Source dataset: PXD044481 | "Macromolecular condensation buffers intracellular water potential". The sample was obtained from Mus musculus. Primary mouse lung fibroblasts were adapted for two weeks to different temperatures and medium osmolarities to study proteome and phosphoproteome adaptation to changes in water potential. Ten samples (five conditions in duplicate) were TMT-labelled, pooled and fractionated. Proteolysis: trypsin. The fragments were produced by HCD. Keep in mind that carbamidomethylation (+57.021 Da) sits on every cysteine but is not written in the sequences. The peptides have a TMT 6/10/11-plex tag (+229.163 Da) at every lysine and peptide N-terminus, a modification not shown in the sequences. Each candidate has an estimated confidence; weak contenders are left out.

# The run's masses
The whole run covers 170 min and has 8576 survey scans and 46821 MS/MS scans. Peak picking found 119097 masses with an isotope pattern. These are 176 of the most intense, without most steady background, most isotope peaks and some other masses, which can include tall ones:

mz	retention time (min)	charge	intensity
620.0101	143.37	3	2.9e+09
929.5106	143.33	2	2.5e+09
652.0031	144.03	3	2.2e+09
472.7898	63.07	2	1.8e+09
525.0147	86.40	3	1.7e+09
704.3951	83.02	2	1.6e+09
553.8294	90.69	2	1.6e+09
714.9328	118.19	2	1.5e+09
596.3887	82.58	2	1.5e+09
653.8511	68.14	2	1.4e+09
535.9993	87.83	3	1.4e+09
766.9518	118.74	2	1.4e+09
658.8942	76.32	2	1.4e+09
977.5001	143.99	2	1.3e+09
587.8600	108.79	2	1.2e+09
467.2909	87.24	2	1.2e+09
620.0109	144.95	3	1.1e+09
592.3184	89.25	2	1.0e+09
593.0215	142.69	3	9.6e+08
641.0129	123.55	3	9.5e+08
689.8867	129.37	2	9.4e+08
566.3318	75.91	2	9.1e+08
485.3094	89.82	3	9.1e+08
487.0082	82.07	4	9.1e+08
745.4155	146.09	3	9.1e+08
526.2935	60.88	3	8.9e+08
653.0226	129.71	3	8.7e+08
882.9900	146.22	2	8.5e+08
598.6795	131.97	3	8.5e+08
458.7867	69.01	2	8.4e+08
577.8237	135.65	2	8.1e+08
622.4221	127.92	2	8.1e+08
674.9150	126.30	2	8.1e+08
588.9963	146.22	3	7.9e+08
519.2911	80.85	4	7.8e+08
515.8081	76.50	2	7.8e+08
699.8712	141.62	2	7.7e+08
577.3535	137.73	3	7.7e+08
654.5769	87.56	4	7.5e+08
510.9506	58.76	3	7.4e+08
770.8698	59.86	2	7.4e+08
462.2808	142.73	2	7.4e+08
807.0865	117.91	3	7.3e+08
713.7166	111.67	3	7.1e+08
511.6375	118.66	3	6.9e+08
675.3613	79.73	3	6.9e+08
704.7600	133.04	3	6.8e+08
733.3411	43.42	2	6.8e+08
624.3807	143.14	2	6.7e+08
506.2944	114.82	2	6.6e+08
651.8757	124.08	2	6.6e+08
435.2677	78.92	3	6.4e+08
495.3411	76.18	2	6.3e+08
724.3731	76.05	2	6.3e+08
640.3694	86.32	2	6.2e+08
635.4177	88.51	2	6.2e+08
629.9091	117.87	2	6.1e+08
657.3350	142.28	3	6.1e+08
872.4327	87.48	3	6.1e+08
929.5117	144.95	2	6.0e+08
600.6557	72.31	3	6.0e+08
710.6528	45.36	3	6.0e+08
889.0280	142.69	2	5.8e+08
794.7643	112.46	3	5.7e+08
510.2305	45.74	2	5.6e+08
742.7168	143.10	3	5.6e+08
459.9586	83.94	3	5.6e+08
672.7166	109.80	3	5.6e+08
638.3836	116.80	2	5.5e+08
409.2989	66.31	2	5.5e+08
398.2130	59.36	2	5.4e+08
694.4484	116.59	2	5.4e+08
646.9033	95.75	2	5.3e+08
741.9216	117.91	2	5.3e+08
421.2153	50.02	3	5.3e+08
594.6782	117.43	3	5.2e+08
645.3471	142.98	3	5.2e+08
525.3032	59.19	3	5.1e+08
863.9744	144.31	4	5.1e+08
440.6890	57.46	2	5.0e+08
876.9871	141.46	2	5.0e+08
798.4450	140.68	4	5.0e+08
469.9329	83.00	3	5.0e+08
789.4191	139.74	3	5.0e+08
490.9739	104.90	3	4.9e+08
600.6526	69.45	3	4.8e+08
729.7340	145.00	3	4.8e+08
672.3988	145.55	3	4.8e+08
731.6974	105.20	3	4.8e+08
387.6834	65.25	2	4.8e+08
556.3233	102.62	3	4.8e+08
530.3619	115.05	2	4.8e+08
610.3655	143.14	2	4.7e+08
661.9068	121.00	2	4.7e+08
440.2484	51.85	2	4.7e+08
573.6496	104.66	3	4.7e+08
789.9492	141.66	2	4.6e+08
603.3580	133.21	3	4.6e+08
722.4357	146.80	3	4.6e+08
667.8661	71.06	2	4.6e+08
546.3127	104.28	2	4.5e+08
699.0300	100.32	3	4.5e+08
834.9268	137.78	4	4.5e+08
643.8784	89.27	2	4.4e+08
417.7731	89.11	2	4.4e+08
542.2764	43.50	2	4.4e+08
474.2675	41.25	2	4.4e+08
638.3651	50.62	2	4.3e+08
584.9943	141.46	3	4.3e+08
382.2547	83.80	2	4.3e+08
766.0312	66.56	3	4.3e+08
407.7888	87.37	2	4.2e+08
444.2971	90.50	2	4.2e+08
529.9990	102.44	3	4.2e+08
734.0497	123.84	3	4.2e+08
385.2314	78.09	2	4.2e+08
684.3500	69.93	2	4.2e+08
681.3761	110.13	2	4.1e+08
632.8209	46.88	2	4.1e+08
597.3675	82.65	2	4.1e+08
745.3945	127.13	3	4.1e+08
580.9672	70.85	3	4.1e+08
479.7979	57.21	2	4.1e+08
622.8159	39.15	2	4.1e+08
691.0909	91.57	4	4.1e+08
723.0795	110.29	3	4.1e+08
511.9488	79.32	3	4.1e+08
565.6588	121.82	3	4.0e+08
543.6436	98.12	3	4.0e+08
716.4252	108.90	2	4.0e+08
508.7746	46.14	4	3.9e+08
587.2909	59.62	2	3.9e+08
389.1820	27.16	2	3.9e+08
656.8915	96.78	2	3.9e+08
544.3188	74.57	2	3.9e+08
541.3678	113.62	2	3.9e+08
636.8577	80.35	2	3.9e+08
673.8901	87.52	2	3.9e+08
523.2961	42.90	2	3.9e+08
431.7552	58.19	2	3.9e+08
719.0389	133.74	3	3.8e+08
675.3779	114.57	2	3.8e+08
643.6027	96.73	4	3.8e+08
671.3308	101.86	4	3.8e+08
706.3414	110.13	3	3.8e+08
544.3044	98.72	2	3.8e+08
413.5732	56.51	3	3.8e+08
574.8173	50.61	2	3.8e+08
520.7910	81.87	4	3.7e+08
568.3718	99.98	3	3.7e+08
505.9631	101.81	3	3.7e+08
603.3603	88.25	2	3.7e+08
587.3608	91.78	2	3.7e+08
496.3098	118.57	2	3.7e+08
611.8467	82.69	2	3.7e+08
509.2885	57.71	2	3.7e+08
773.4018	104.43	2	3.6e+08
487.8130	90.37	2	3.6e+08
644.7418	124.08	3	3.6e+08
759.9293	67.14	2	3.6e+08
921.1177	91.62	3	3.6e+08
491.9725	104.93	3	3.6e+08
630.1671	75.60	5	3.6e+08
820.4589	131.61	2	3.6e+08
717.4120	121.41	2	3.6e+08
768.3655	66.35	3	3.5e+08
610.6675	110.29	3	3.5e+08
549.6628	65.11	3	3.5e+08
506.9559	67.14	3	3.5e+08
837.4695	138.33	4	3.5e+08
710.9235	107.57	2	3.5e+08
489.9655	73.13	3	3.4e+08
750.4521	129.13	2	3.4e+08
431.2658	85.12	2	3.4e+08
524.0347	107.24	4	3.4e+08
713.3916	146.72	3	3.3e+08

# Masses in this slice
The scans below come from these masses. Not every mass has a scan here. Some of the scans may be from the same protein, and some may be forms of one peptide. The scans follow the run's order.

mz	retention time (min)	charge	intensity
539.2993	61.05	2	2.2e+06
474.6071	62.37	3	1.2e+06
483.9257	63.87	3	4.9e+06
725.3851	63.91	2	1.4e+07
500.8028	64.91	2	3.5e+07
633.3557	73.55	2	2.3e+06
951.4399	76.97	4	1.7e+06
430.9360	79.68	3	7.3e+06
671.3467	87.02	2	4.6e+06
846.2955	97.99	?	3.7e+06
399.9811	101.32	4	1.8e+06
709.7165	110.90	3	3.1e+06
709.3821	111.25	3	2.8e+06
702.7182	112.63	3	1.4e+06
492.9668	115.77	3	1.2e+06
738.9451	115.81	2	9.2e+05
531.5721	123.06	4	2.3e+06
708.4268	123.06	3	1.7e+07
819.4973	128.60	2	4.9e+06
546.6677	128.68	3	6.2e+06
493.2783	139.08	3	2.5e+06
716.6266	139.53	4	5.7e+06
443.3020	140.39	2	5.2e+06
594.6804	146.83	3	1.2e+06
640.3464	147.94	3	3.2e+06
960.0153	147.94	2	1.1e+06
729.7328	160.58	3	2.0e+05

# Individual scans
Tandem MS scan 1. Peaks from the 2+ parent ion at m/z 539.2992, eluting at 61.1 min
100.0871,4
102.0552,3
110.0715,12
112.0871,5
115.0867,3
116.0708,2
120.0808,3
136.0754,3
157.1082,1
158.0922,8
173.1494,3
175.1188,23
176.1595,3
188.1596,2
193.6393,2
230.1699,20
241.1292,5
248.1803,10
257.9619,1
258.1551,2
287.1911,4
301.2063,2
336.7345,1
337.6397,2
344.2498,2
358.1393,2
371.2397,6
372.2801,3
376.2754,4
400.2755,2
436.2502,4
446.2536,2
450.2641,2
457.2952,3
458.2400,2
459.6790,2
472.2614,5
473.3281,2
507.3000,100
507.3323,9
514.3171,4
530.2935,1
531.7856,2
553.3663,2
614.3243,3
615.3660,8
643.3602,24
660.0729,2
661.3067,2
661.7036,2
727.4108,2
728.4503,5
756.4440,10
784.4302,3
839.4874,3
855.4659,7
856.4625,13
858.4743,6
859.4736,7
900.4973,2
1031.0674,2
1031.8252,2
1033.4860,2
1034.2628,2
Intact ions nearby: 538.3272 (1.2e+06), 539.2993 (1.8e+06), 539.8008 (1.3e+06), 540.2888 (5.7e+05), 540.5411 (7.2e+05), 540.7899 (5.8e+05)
Match: GLGGELM(ox)R
Conf.: 0.99
Not ruled out: none found
Explained peaks:
y(1)+	175.1188
b(1)+	287.1911
b(2)+	400.2755
b(3)+	457.2952
b(4)+	514.3171
b(5)+	643.3602
b(6)+	756.4440
y(1)-H2O+	157.1082
y(1)-NH3+	158.0922
y(2)-CH4SO+	258.1551
y(3)-CH4SO+	371.2397
y(6)-CH4SO+	614.3243
y(7)-CH4SO+	727.4108
a(2)+	372.2801
a(5)+	615.3660
a(6)+	728.4503
parent-CH4SO++	507.3000
parent-H2O++	530.2935
Imm-E	102.0552
Imm-R-NH3	112.0871
tag ion	230.1699

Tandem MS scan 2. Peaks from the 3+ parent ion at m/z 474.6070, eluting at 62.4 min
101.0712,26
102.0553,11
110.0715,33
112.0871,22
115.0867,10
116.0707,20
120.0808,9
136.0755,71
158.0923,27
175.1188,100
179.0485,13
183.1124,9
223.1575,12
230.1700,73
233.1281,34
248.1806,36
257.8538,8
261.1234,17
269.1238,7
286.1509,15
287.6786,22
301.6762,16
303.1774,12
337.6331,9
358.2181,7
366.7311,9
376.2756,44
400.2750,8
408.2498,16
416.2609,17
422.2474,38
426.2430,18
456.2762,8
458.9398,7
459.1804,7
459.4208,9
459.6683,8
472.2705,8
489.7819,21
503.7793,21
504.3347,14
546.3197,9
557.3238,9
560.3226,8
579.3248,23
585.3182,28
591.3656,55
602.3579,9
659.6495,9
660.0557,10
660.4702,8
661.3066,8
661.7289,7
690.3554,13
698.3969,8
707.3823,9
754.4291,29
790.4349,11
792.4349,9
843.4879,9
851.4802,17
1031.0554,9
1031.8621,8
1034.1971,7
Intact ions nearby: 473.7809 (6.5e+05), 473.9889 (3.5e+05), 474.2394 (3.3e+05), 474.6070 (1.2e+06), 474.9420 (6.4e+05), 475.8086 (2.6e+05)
Match: RSELQYIQR
Conf.: 0.99
Not ruled out: none found
Explained peaks:
y(1)+	175.1188
y(2)+	303.1774
y(3)+	416.2609
y(4)+	579.3248
y(5)+	707.3823
b(3)++	301.6762
b(4)++	358.2181
b(5)+	843.4879
b(5)++	422.2474
b(6)++	503.7793
b(7)++	560.3226
y(1)-NH3+	158.0923
y(2)-NH3+	286.1509
y(5)-NH3+	690.3554
b(2)-NH3+	456.2762
b(3)-NH3+	585.3182
b(4)-NH3+	698.3969
Imm-Q	101.0712
Imm-E	102.0553
Imm-R-NH3	112.0871
Imm-Y	136.0755
tag ion	230.1700

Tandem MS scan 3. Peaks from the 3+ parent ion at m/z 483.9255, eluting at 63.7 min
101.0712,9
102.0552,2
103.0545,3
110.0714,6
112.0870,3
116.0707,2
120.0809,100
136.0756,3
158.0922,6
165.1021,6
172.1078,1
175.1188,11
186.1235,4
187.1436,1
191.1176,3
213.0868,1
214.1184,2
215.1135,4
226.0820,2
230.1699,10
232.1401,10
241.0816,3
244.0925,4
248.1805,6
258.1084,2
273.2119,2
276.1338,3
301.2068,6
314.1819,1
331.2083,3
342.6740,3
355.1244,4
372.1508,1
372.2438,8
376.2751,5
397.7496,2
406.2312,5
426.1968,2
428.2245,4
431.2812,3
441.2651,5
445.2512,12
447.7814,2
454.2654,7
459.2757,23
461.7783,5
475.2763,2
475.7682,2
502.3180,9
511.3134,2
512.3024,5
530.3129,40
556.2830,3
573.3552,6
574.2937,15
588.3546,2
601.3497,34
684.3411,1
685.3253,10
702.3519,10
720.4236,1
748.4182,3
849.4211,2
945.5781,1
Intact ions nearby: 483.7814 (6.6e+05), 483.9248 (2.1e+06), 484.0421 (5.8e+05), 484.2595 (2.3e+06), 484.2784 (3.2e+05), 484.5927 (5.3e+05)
Match: AASAAFQENVGR
Conf.: 0.99
Not ruled out: none found
Explained peaks:
y(1)+	175.1188
y(2)+	232.1401
y(3)+	331.2083
y(4)+	445.2512
y(5)+	574.2937
y(6)+	702.3519
y(7)+	849.4211
b(1)+	301.2068
b(2)+	372.2438
b(3)+	459.2757
b(4)+	530.3129
b(5)+	601.3497
b(6)+	748.4182
y(1)-NH3+	158.0922
y(2)-NH3+	215.1135
y(3)-NH3+	314.1819
y(4)-NH3+	428.2245
y(5)-H2O+	556.2830
y(6)-H2O+	684.3411
y(6)-NH3+	685.3253
y(6)-H2O++	342.6740
b(3)-H2O+	441.2651
b(4)-H2O+	512.3024
a(1)+	273.2119
a(3)+	431.2812
a(4)+	502.3180
a(5)+	573.3552
a(6)+	720.4236
int(NV-CO)	186.1235
int(NV)	214.1184
int(EN-H2O)	226.0820
int(EN)	244.0925
int(QE)	258.1084
int(FQ)	276.1338
int(QEN)	372.1508
Imm-Q	101.0712
Imm-E	102.0552
Imm-R-NH3	112.0870
Imm-F	120.0809
tag ion	230.1699

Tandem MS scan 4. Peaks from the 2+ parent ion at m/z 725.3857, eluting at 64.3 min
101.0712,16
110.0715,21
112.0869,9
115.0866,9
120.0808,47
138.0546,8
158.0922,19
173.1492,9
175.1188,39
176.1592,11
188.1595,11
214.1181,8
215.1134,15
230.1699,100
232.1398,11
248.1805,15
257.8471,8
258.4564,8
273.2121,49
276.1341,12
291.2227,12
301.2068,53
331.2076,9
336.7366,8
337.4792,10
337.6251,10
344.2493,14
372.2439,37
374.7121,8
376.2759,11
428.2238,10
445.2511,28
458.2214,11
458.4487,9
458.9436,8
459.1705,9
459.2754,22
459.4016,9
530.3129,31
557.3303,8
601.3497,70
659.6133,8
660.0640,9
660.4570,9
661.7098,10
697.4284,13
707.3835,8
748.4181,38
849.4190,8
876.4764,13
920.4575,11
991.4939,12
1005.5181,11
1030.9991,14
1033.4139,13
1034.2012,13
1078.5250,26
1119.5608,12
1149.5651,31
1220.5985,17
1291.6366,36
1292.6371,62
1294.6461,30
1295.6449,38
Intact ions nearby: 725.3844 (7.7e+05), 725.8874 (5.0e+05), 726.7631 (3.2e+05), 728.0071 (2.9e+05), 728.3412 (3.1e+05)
Same neutral mass as scan 3, in a different charge state. The peaks in common include scan 3's b(4)+, b(5)+, b(6)+, y(1)+, y(2)+, y(3)+, y(4)+ and y(7)+.
Match: AASAAFQENVGR
Conf.: 0.99
Not ruled out: none found
Explained peaks:
y(1)+	175.1188
y(2)+	232.1398
y(3)+	331.2076
y(4)+	445.2511
y(7)+	849.4190
y(8)+	920.4575
y(9)+	991.4939
y(10)+	1078.5250
y(11)+	1149.5651
b(1)+	301.2068
b(2)+	372.2439
b(3)+	459.2754
b(4)+	530.3129
b(5)+	601.3497
b(6)+	748.4181
b(7)+	876.4764
b(8)+	1005.5181
b(9)+	1119.5608
y(1)-NH3+	158.0922
y(2)-NH3+	215.1134
y(4)-NH3+	428.2238
a(1)+	273.2121
a(2)+	344.2493
int(NV)	214.1181
int(FQ)	276.1341
Imm-Q	101.0712
Imm-R-NH3	112.0869
Imm-F	120.0808
tag ion	230.1699

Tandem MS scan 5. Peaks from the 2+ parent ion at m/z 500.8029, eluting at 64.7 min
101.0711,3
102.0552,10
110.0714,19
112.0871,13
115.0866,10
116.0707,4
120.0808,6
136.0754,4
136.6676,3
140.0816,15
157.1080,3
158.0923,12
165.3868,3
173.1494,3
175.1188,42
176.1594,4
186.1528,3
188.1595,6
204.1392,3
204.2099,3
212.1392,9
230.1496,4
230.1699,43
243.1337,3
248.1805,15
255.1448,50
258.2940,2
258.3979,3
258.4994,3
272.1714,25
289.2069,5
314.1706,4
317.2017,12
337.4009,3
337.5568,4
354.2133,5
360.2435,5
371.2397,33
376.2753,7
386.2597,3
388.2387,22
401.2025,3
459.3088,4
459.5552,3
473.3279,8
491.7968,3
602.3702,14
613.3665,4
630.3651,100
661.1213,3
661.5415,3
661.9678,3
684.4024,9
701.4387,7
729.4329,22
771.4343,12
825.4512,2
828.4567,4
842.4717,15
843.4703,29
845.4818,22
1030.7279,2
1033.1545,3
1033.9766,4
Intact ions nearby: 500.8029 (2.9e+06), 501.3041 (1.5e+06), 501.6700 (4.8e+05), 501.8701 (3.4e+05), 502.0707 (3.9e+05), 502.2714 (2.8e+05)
Match: SALEVPR
Conf.: 0.95
Not ruled out: none found
Explained peaks:
y(1)+	175.1188
y(2)+	272.1714
y(3)+	371.2397
y(5)+	613.3665
y(6)+	684.4024
b(1)+	317.2017
b(2)+	388.2387
b(4)+	630.3651
b(5)+	729.4329
y(1)-H2O+	157.1080
y(1)-NH3+	158.0923
y(2)-NH3+	255.1448
y(3)-NH3+	354.2133
a(1)+	289.2069
a(2)+	360.2435
a(3)+	473.3279
a(4)+	602.3702
a(5)+	701.4387
parent-H2O++	491.7968
int(LE)	243.1337
int(ALE)	314.1706
Imm-E	102.0552
Imm-R-NH3	112.0871
tag ion	230.1699

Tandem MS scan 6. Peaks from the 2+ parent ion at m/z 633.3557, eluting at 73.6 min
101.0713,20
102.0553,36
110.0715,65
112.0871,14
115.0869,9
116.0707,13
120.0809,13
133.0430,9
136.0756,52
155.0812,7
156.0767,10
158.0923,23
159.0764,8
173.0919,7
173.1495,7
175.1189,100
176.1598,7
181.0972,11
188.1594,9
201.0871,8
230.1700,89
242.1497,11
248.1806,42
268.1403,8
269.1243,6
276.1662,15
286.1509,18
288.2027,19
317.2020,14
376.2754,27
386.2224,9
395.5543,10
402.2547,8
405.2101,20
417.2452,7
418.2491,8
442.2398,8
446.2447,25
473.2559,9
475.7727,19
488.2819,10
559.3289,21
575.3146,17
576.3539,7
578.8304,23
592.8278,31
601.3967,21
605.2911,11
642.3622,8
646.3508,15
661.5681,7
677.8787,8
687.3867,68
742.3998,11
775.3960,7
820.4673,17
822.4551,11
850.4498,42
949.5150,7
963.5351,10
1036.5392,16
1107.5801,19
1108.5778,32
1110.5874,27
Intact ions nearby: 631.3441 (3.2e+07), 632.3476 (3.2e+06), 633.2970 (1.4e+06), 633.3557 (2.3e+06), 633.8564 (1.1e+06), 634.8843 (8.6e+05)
Match: SELQYIQR
Conf.: 0.99
Not ruled out: none found
Explained peaks:
y(1)+	175.1189
y(6)+	820.4673
y(7)+	949.5150
b(1)+	317.2020
b(2)+	446.2447
b(3)+	559.3289
b(4)+	687.3867
b(5)+	850.4498
b(6)+	963.5351
y(1)-NH3+	158.0923
y(2)-NH3+	286.1509
a(2)+	418.2491
a(5)+	822.4551
int(LQY)	405.2101
Imm-Q	101.0713
Imm-E	102.0553
Imm-R-NH3	112.0871
Imm-Y	136.0756
tag ion	230.1700

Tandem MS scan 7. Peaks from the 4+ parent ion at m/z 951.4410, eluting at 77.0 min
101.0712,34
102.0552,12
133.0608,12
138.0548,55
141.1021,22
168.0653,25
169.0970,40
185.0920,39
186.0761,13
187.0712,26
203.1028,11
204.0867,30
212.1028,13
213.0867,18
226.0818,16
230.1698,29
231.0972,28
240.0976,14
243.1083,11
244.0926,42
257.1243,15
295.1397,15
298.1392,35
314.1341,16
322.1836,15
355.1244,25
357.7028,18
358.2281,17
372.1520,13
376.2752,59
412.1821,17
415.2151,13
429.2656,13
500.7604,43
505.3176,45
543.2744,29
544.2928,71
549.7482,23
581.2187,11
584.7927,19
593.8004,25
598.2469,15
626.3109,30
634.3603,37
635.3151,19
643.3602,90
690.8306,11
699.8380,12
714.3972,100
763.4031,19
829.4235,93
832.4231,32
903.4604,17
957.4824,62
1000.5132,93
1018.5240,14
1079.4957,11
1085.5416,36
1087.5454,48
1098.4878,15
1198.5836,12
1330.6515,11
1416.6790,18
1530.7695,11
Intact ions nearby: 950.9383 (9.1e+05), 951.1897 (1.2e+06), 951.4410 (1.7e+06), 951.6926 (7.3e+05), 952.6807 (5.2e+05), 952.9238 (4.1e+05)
Match: unassigned

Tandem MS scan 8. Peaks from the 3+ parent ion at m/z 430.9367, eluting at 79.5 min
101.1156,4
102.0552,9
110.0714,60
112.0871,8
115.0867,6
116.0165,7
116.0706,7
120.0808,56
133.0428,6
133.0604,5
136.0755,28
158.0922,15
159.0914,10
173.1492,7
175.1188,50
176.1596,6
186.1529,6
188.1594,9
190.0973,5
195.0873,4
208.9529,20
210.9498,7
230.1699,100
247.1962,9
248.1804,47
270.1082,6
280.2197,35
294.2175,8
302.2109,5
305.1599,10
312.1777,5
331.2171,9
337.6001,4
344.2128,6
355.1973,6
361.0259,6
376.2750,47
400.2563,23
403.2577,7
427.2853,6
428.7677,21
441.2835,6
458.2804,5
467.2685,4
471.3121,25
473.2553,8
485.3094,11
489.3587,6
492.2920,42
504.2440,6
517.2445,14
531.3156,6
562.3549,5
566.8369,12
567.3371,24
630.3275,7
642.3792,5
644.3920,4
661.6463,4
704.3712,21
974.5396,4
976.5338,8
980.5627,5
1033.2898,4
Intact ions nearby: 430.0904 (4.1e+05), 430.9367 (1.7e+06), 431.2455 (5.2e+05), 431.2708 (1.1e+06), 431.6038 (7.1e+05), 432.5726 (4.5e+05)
Match: KPDGLFR
Conf.: 0.98
Not ruled out: none found
Explained peaks:
y(1)+	175.1188
y(4)+	492.2920
y(6)+	704.3712
b(1)++	294.2175
b(3)++	400.2563
b(4)++	428.7677
b(5)++	485.3094
y(1)-NH3+	158.0922
y(2)-NH3+	305.1599
int(PDG)	270.1082
Imm-R-NH3	112.0871
Imm-F	120.0808
tag ion	230.1699

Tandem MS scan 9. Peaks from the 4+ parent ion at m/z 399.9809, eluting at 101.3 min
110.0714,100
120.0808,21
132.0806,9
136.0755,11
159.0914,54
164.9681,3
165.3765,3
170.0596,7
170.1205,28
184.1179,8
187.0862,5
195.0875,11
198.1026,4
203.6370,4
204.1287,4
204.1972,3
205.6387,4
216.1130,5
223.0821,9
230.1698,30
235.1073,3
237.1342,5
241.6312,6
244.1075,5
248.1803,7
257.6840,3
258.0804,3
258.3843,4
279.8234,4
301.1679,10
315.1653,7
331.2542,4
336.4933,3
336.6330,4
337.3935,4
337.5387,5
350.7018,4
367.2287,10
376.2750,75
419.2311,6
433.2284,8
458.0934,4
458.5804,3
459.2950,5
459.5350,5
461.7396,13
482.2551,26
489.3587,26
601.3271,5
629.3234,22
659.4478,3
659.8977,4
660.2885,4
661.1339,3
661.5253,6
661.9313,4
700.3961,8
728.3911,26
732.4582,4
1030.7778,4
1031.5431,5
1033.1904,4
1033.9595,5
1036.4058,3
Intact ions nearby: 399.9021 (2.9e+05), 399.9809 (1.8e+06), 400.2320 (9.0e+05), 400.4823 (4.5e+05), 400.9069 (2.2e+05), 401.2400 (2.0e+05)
Match: HDFVHGWIK
Conf.: 0.99
Not ruled out: none found
Explained peaks:
y(1)+	376.2750
y(2)+	489.3587
y(4)+	732.4582
b(1)+	367.2287
b(1)++	184.1179
b(2)+	482.2551
b(2)++	241.6312
b(3)+	629.3234
b(3)++	315.1653
b(4)+	728.3911
b(5)++	433.2284
b(6)++	461.7396
a(3)+	601.3271
a(4)+	700.3961
int(HG)	195.0875
int(GW-CO)	216.1130
int(VH)	237.1342
int(GW)	244.1075
Imm-H	110.0714
Imm-F	120.0808
Imm-W	159.0914
tag ion	230.1698

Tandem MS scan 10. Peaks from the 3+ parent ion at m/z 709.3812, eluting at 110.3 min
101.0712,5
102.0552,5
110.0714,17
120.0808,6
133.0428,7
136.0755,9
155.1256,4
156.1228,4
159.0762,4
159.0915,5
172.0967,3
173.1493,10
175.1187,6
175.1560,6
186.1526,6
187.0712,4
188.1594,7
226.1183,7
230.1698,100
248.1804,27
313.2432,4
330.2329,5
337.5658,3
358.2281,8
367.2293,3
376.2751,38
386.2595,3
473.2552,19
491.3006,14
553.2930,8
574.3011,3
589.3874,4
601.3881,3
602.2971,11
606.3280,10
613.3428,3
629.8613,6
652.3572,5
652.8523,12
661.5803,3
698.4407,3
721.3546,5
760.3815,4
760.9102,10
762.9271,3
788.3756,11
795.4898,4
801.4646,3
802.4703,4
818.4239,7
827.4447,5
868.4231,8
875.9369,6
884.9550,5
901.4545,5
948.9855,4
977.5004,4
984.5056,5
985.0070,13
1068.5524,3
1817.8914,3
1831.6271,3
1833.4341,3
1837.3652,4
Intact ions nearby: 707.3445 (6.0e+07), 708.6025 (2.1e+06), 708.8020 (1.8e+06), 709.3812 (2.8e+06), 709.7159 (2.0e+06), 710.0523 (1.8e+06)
Match: QDEWIKFDDDK
Conf.: 0.99
Not ruled out: none found
Explained peaks:
y(1)+	376.2751
y(2)+	491.3006
y(3)+	606.3280
y(4)+	721.3546
y(5)+	868.4231
y(6)++	613.3428
y(8)++	762.9271
y(9)++	827.4447
y(10)++	884.9550
b(1)+	358.2281
b(2)+	473.2552
b(3)+	602.2971
b(4)+	788.3756
b(5)+	901.4545
b(6)++	629.8613
b(8)++	760.9102
b(9)++	818.4239
b(10)++	875.9369
a(1)+	330.2329
a(3)+	574.3011
a(4)+	760.3815
Imm-Q	101.0712
Imm-E	102.0552
Imm-F	120.0808
Imm-W	159.0915
tag ion	230.1698

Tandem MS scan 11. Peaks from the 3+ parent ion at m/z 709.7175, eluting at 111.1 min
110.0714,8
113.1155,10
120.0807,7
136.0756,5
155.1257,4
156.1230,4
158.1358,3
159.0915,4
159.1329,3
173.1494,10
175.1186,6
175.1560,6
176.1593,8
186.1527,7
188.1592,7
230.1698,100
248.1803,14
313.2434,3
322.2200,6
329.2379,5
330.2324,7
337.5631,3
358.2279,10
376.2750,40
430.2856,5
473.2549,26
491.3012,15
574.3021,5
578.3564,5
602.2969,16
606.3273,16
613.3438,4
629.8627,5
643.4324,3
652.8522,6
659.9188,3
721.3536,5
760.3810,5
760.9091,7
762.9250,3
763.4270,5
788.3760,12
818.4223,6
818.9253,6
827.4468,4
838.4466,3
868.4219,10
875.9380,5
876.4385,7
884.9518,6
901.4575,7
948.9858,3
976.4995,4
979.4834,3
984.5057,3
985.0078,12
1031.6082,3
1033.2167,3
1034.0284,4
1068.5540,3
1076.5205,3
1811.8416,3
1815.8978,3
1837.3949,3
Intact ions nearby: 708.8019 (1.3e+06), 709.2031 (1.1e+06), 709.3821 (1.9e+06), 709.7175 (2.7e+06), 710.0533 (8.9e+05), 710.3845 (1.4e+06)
Match: QDEWIKFDDDK as its M+1 isotope
Conf.: 0.99
Not ruled out: none found
Explained peaks:
y(1)+	376.2750
y(2)+	491.3012
y(3)+	606.3273
y(4)+	721.3536
y(5)+	868.4219
y(6)++	613.3438
y(8)++	762.9250
y(9)++	827.4468
y(10)++	884.9518
b(1)+	358.2279
b(2)+	473.2549
b(3)+	602.2969
b(4)+	788.3760
b(5)+	901.4575
b(6)++	629.8627
b(8)++	760.9091
b(9)++	818.4223
b(10)++	875.9380
y(9)-NH3++	818.9253
y(10)-NH3++	876.4385
a(1)+	330.2324
a(3)+	574.3021
a(4)+	760.3810
Imm-F	120.0807
Imm-W	159.0915
tag ion	230.1698
y(8)++ iso1	763.4270

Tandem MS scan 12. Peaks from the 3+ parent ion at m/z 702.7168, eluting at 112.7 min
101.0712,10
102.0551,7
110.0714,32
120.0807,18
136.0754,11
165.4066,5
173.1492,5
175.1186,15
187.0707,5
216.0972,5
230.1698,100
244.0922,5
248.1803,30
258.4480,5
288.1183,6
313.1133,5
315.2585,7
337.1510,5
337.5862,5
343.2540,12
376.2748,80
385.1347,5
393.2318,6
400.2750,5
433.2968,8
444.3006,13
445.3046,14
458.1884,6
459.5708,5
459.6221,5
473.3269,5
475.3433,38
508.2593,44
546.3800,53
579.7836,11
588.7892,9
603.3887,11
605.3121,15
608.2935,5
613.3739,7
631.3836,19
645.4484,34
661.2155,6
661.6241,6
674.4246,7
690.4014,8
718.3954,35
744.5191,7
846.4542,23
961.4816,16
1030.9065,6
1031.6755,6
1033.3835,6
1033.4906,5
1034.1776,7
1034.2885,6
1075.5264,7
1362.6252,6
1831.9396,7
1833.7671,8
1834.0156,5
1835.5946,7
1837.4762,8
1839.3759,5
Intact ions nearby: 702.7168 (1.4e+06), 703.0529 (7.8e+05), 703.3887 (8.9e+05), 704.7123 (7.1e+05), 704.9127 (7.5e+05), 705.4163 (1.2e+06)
Match: YDPLQDNTGEVVAVK
Conf.: 0.90
Not ruled out: none found
Explained peaks:
y(1)+	376.2748
y(2)+	475.3433
y(3)+	546.3800
y(4)+	645.4484
y(5)+	744.5191
b(1)+	393.2318
b(2)+	508.2593
b(3)+	605.3121
b(4)+	718.3954
b(5)+	846.4542
b(6)+	961.4816
b(7)+	1075.5264
b(10)+	1362.6252
a(4)+	690.4014
int(GE)	187.0707
int(NT)	216.0972
int(QD)	244.0922
int(TGE)	288.1183
Imm-Q	101.0712
Imm-E	102.0551
Imm-Y	136.0754
tag ion	230.1698

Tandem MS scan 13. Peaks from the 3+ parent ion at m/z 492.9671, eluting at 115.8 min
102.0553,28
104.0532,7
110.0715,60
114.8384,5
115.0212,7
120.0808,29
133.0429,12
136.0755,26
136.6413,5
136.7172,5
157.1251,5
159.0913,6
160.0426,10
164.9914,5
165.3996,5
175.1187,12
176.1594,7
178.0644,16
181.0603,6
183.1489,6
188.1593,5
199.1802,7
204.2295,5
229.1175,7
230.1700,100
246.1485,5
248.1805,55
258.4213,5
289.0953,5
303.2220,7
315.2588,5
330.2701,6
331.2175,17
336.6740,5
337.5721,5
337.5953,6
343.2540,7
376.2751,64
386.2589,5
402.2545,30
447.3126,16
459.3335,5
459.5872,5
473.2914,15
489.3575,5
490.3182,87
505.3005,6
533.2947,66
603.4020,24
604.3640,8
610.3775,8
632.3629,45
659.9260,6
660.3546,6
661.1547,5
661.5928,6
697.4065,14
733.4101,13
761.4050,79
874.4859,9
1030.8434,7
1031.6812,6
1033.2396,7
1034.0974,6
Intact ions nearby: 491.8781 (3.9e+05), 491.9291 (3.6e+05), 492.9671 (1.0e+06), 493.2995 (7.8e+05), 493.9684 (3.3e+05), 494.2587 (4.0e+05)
Match: TAMVELINK
Conf.: 0.99
Not ruled out: none found
Explained peaks:
y(1)+	376.2751
y(2)+	490.3182
y(3)+	603.4020
b(1)+	331.2175
b(2)+	402.2545
b(3)+	533.2947
b(4)+	632.3629
b(5)+	761.4050
b(6)+	874.4859
y(2)-NH3+	473.2914
a(1)+	303.2220
a(3)+	505.3005
a(4)+	604.3640
a(5)+	733.4101
int(VE)	229.1175
Imm-E	102.0553
Imm-M	104.0532
tag ion	230.1700

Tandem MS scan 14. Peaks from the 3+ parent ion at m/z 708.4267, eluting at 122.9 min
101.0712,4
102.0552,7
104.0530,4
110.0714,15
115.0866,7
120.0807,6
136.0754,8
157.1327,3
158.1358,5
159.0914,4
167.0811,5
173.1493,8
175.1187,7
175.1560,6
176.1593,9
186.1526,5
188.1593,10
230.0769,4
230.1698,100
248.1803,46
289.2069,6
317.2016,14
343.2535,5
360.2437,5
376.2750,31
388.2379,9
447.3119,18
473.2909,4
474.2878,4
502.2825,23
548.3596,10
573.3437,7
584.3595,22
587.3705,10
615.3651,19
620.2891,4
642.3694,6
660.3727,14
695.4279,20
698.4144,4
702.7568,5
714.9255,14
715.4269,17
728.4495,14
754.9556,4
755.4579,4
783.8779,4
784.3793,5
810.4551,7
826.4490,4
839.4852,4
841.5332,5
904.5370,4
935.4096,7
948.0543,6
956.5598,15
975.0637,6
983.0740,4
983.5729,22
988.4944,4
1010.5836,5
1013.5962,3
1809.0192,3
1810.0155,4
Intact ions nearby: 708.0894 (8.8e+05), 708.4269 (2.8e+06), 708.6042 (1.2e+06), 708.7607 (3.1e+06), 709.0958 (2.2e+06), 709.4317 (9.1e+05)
Match: SANILLDKDFTAK
Conf.: 0.99
Not ruled out: none found
Explained peaks:
y(1)+	376.2750
y(2)+	447.3119
y(3)+	548.3596
y(4)+	695.4279
y(5)+	810.4551
y(6)++	584.3595
y(8)++	698.4144
y(9)++	754.9556
b(1)+	317.2016
b(2)+	388.2379
b(3)+	502.2825
b(4)+	615.3651
b(5)+	728.4495
b(6)+	841.5332
b(7)+	956.5598
b(9)++	714.9255
a(1)+	289.2069
a(2)+	360.2437
a(3)+	474.2878
a(4)+	587.3705
parent-NH3+++	702.7568
Imm-F	120.0807
tag ion	230.1698
b(9)++ iso1	715.4269
y(9)++ iso1	755.4579

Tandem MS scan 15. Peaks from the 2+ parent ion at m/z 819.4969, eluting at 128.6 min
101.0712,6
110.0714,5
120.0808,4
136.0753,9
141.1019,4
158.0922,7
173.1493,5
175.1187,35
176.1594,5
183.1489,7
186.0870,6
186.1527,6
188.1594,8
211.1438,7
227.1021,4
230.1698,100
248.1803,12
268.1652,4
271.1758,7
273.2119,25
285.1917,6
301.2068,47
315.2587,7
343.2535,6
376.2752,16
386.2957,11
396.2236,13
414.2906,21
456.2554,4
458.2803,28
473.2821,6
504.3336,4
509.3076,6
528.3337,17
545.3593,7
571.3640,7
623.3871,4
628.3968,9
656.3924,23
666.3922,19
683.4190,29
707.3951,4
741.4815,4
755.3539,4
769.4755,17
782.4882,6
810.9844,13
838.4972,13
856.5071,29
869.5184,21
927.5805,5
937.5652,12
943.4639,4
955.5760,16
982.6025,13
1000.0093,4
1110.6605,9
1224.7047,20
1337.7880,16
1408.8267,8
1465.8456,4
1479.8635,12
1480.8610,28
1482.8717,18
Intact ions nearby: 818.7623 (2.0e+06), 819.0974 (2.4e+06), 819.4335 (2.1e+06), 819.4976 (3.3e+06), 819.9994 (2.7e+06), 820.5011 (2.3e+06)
Match: ALNQLSVPLGQLR
Conf.: 0.99
Not ruled out: none found
Explained peaks:
y(1)+	175.1187
y(4)+	473.2821
y(6)+	683.4190
y(7)+	782.4882
y(8)+	869.5184
y(9)+	982.6025
y(10)+	1110.6605
y(11)+	1224.7047
y(12)+	1337.7880
b(1)+	301.2068
b(2)+	414.2906
b(3)+	528.3337
b(4)+	656.3924
b(5)+	769.4755
b(6)+	856.5071
b(7)+	955.5760
y(1)-NH3+	158.0922
y(2)-NH3+	271.1758
y(4)-NH3+	456.2554
y(6)-NH3+	666.3922
b(6)-H2O+	838.4972
b(7)-H2O+	937.5652
a(1)+	273.2119
a(2)+	386.2957
a(4)+	628.3968
a(5)+	741.4815
a(7)+	927.5805
parent-NH3++	810.9844
int(PL-CO)	183.1489
int(GQ)	186.0870
int(PL)	211.1438
int(PLG)	268.1652
int(PLGQ)	396.2236
int(PLGQL)	509.3076
Imm-Q	101.0712
tag ion	230.1698

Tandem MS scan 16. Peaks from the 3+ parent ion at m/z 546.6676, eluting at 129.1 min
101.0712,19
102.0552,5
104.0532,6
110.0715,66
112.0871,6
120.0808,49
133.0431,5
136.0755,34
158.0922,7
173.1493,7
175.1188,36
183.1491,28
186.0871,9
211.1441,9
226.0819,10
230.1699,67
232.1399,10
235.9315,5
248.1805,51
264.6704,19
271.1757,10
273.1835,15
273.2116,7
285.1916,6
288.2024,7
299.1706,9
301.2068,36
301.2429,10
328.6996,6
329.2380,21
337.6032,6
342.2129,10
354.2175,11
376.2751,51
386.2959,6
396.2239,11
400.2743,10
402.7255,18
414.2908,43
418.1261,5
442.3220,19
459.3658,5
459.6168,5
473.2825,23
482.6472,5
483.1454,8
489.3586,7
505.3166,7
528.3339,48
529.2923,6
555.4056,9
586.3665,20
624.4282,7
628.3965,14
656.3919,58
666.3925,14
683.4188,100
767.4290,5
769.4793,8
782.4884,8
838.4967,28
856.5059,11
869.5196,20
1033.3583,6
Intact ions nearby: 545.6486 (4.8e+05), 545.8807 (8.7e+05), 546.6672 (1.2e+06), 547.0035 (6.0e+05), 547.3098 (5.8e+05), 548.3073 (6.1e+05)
The same neutral mass as scan 15, at another charge and at about the same time. The peaks in common include that scan's b(4)+, b(5)+, b(6)+, y(1)+, y(4)+, y(6)+, y(7)+ and y(8)+.
Match: ALNQLSVPLGQLR
Conf.: 0.99
Not ruled out: none found
Explained peaks:
y(1)+	175.1188
y(2)+	288.2024
y(4)+	473.2825
y(5)+	586.3665
y(6)+	683.4188
y(6)++	342.2129
y(7)+	782.4884
y(8)+	869.5196
b(1)+	301.2068
b(2)+	414.2908
b(3)+	528.3339
b(4)+	656.3919
b(5)+	769.4793
b(6)+	856.5059
y(1)-NH3+	158.0922
y(2)-NH3+	271.1757
y(6)-NH3+	666.3925
b(6)-H2O+	838.4967
a(1)+	273.2116
a(2)+	386.2959
a(4)+	628.3965
int(PL-CO)	183.1491
int(GQ)	186.0871
int(PL)	211.1441
int(LGQ)	299.1706
int(PLGQ)	396.2239
Imm-Q	101.0712
Imm-R-NH3	112.0871
tag ion	230.1699

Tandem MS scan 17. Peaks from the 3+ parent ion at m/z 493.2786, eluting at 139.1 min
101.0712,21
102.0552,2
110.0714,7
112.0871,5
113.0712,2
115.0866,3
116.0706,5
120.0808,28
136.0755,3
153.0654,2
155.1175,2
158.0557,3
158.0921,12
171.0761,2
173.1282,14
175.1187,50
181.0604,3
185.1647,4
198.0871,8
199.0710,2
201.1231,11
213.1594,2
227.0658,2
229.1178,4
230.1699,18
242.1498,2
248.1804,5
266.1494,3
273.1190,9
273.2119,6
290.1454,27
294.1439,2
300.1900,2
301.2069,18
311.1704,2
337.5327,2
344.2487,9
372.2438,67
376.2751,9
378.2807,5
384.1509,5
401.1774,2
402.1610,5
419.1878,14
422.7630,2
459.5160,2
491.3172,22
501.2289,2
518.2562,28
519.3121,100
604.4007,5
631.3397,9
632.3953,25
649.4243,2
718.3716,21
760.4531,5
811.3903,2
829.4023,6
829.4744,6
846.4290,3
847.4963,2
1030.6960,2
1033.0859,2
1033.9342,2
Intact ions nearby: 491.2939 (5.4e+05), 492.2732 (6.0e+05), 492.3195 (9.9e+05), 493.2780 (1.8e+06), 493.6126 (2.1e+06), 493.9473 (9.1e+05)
Match: AAFLQSLVEDR
Conf.: 0.99
Not ruled out: none found
Explained peaks:
y(1)+	175.1187
y(2)+	290.1454
y(3)+	419.1878
y(4)+	518.2562
y(5)+	631.3397
y(6)+	718.3716
y(7)+	846.4290
b(1)+	301.2069
b(2)+	372.2438
b(3)+	519.3121
b(4)+	632.3953
b(5)+	760.4531
y(1)-NH3+	158.0921
y(2)-NH3+	273.1190
y(3)-H2O+	401.1774
y(3)-NH3+	402.1610
y(4)-NH3+	501.2289
y(7)-NH3+	829.4023
b(6)-H2O+	829.4744
a(1)+	273.2119
a(2)+	344.2487
a(3)+	491.3172
a(4)+	604.4007
int(SL-CO)	173.1282
int(LV-CO)	185.1647
int(SL)	201.1231
int(LV)	213.1594
int(VE)	229.1178
int(LQ)	242.1498
int(SLV)	300.1900
Imm-Q	101.0712
Imm-E	102.0552
Imm-R-NH3	112.0871
Imm-F	120.0808
tag ion	230.1699

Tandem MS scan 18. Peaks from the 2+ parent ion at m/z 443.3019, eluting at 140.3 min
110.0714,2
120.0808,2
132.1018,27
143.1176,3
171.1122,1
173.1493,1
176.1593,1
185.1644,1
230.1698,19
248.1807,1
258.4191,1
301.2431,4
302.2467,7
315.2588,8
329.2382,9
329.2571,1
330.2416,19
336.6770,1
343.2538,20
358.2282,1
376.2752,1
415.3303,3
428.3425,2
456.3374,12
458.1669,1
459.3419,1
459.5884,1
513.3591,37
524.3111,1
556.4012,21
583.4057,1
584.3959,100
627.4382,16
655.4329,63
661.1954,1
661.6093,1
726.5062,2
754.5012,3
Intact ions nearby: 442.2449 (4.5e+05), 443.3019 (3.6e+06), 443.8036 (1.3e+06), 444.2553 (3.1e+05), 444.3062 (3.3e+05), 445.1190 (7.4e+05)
Match: LLGAAVI
Conf.: 0.30
Not ruled out: LIGAAVI (0.30); LLGAAVL (0.30)
Explained peaks (best match):
y(1)+	132.1018
b(1)+	343.2538
b(2)+	456.3374
b(3)+	513.3591
b(4)+	584.3959
b(5)+	655.4329
b(6)+	754.5012
a(1)+	315.2588
a(2)+	428.3425
a(4)+	556.4012
a(5)+	627.4382
a(6)+	726.5062
int(LG-CO)	143.1176
int(LG)	171.1122
tag ion	230.1698

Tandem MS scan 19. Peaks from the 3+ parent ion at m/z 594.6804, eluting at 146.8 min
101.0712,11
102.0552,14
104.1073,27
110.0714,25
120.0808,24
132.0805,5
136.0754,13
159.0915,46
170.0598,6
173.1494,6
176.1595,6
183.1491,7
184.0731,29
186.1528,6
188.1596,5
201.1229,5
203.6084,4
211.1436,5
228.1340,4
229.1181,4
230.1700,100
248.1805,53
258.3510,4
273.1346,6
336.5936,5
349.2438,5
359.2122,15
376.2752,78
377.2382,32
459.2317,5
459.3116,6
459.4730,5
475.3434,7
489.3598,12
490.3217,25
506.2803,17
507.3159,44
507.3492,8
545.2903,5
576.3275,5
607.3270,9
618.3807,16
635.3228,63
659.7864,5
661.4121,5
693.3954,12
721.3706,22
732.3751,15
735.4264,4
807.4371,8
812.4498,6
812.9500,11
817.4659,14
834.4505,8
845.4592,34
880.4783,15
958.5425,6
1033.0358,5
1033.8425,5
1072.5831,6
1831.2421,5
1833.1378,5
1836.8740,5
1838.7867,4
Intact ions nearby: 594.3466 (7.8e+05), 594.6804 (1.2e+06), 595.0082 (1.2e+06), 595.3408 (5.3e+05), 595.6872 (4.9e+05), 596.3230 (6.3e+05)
Match: AAAYDLLVEMVK as its M+1 isotope
Conf.: 0.60
Not ruled out: none found
Explained peaks:
y(1)+	376.2752
y(2)+	475.3434
y(4)+	735.4264
b(5)+	721.3706
b(6)+	834.4505
y(4)-H2O++	359.2122
y(5)-NH3+	817.4659
Imm-E	102.0552
Imm-Y	136.0754
tag ion	230.1700

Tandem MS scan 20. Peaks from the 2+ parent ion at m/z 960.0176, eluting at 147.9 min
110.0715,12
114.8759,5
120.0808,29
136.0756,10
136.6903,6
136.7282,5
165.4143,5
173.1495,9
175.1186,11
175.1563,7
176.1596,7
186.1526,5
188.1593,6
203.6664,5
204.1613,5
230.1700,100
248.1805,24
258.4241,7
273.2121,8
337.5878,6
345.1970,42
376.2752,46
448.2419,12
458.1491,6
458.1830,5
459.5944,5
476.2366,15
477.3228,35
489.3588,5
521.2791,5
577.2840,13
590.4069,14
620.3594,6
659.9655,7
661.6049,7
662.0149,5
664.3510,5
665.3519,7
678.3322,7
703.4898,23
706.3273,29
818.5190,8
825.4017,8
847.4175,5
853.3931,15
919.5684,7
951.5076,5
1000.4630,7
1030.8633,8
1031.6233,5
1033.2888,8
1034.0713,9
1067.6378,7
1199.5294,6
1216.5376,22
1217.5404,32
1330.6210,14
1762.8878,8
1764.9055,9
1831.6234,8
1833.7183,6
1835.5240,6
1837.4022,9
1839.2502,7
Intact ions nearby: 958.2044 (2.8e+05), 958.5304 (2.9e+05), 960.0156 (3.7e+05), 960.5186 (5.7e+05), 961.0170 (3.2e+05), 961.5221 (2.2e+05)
Match: DMTEFFTDLITK
Conf.: 0.99
Not ruled out: none found
Explained peaks:
y(1)+	376.2752
y(2)+	477.3228
y(3)+	590.4069
y(4)+	703.4898
y(5)+	818.5190
y(6)+	919.5684
b(1)+	345.1970
b(2)+	476.2366
b(3)+	577.2840
b(4)+	706.3273
b(5)+	853.3931
b(6)+	1000.4630
b(8)+	1216.5376
a(2)+	448.2419
a(4)+	678.3322
a(5)+	825.4017
parent-NH3++	951.5076
Imm-F	120.0808
tag ion	230.1700
b(8)+ iso1	1217.5404

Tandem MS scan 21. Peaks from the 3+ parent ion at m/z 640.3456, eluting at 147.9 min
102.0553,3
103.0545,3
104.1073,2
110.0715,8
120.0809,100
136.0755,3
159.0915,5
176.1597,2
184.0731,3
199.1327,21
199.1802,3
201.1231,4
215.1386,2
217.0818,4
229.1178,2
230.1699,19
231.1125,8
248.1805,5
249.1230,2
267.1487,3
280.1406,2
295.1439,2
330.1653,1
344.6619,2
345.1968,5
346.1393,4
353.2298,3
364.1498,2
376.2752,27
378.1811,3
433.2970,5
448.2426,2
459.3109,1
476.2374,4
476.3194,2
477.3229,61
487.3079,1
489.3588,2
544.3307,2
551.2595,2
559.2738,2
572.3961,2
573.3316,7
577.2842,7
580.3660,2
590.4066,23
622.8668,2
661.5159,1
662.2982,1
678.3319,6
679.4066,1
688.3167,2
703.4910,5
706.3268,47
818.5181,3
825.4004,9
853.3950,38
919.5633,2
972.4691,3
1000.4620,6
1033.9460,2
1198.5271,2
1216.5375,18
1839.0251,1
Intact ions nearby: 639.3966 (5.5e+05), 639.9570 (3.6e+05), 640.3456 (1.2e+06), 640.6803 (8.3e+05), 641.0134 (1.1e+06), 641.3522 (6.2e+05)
The same neutral mass as scan 20, at another charge and at about the same time. Shared peaks include scan 20's b(6)+, b(8)+, y(1)+, y(2)+, y(3)+, y(4)+, y(5)+ and y(6)+.
Match: DMTEFFTDLITK
Conf.: 0.99
Not ruled out: none found
Explained peaks:
y(1)+	376.2752
y(2)+	477.3229
y(3)+	590.4066
y(4)+	703.4910
y(5)+	818.5181
y(6)+	919.5633
b(1)+	345.1968
b(2)+	476.2374
b(3)+	577.2842
b(4)+	706.3268
b(5)+	853.3950
b(6)+	1000.4620
b(8)+	1216.5375
y(2)-H2O+	459.3109
y(3)-H2O+	572.3961
b(3)-H2O+	559.2738
b(4)-H2O+	688.3167
b(8)-H2O+	1198.5271
a(2)+	448.2426
a(4)+	678.3319
a(5)+	825.4004
a(6)+	972.4691
int(DL-CO)	201.1231
int(IT)	215.1386
int(TD)	217.0818
int(DL)	229.1178
int(FT-H2O)	231.1125
int(FT)	249.1230
int(FF-CO)	267.1487
int(FF)	295.1439
int(TDL)	330.1653
int(FTD-H2O)	346.1393
int(FTD)	364.1498
Imm-E	102.0553
Imm-F	120.0809
tag ion	230.1699

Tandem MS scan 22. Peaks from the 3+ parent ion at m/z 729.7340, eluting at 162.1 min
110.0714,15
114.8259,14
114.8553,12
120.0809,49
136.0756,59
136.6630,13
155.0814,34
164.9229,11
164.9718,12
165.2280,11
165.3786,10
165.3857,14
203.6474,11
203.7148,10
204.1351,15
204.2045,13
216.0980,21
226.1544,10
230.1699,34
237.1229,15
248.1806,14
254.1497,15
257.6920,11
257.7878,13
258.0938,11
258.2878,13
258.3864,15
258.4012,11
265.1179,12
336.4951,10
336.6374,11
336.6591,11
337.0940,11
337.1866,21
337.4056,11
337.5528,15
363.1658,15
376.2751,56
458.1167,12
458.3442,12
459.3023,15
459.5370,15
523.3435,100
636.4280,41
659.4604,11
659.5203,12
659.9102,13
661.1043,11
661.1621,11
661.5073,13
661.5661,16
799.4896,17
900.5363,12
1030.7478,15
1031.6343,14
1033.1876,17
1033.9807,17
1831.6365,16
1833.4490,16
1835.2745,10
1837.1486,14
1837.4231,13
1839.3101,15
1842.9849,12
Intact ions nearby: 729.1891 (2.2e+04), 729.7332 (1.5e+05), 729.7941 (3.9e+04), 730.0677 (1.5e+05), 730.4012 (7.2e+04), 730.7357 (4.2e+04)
Match: none found

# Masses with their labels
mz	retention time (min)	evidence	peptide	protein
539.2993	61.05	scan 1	GLGGELM(ox)R	Tbcd
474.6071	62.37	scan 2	RSELQYIQR	Gmip
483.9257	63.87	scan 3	AASAAFQENVGR	Tbcd
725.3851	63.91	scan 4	AASAAFQENVGR	Tbcd
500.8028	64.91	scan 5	SALEVPR	Cog2
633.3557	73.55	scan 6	SELQYIQR	Gmip
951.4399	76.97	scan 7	unknown	-
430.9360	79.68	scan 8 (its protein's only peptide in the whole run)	KPDGLFR	Trmu (rests on one peptide)
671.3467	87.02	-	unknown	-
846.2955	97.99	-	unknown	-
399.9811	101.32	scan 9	HDFVHGWIK	Jak2
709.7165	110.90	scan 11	QDEWIKFDDDK as its M+1 isotope	Usp14
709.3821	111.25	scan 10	QDEWIKFDDDK	Usp14
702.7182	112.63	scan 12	YDPLQDNTGEVVAVK	Jak2
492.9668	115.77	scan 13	TAMVELINK	Cog2
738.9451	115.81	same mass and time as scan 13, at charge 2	TAMVELINK	Cog2
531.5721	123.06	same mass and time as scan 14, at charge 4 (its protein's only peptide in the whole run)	SANILLDKDFTAK	Irak4 (rests on one peptide)
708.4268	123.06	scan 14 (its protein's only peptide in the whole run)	SANILLDKDFTAK	Irak4 (rests on one peptide)
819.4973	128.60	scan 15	ALNQLSVPLGQLR	Cog2
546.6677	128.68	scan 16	ALNQLSVPLGQLR	Cog2
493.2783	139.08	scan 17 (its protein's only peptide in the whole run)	AAFLQSLVEDR	Sec24a (rests on one peptide)
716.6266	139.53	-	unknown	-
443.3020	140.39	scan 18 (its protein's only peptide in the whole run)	LLGAAVI (I or L uncertain)	Vsig1 (or a close relative) (rests on one peptide)
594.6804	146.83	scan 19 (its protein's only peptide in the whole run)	AAAYDLLVEMVK as its M+1 isotope (uncertain)	Usp34, if the peptide is right (rests on one peptide)
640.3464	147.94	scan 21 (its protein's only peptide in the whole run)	DMTEFFTDLITK	Usp34 (rests on one peptide)
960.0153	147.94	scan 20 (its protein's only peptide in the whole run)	DMTEFFTDLITK	Usp34 (rests on one peptide)
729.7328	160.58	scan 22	unknown	-

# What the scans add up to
- Scans 1, 3 and 4: 2 peptides of Tubulin-specific chaperone D (Tbcd, Q8BYA0). These scans cover residues 511-522 and 672-679 of its 1196 residues.
- Scans 2 and 6: 2 peptides of GEM-interacting protein (Gmip, Q6PGG2). These scans cover residues 219-227 of its 971 residues.
- Scans 5, 13, 15 and 16: 3 peptides of Conserved oligomeric Golgi complex subunit 2 (Cog2, Q921L5). These scans cover residues 58-66, 84-96 and 577-583 of its 731 residues.
- Scans 9 and 12: 2 peptides of Tyrosine-protein kinase JAK2 (Jak2, Q62120). These scans cover residues 159-167 and 868-882 of its 1132 residues.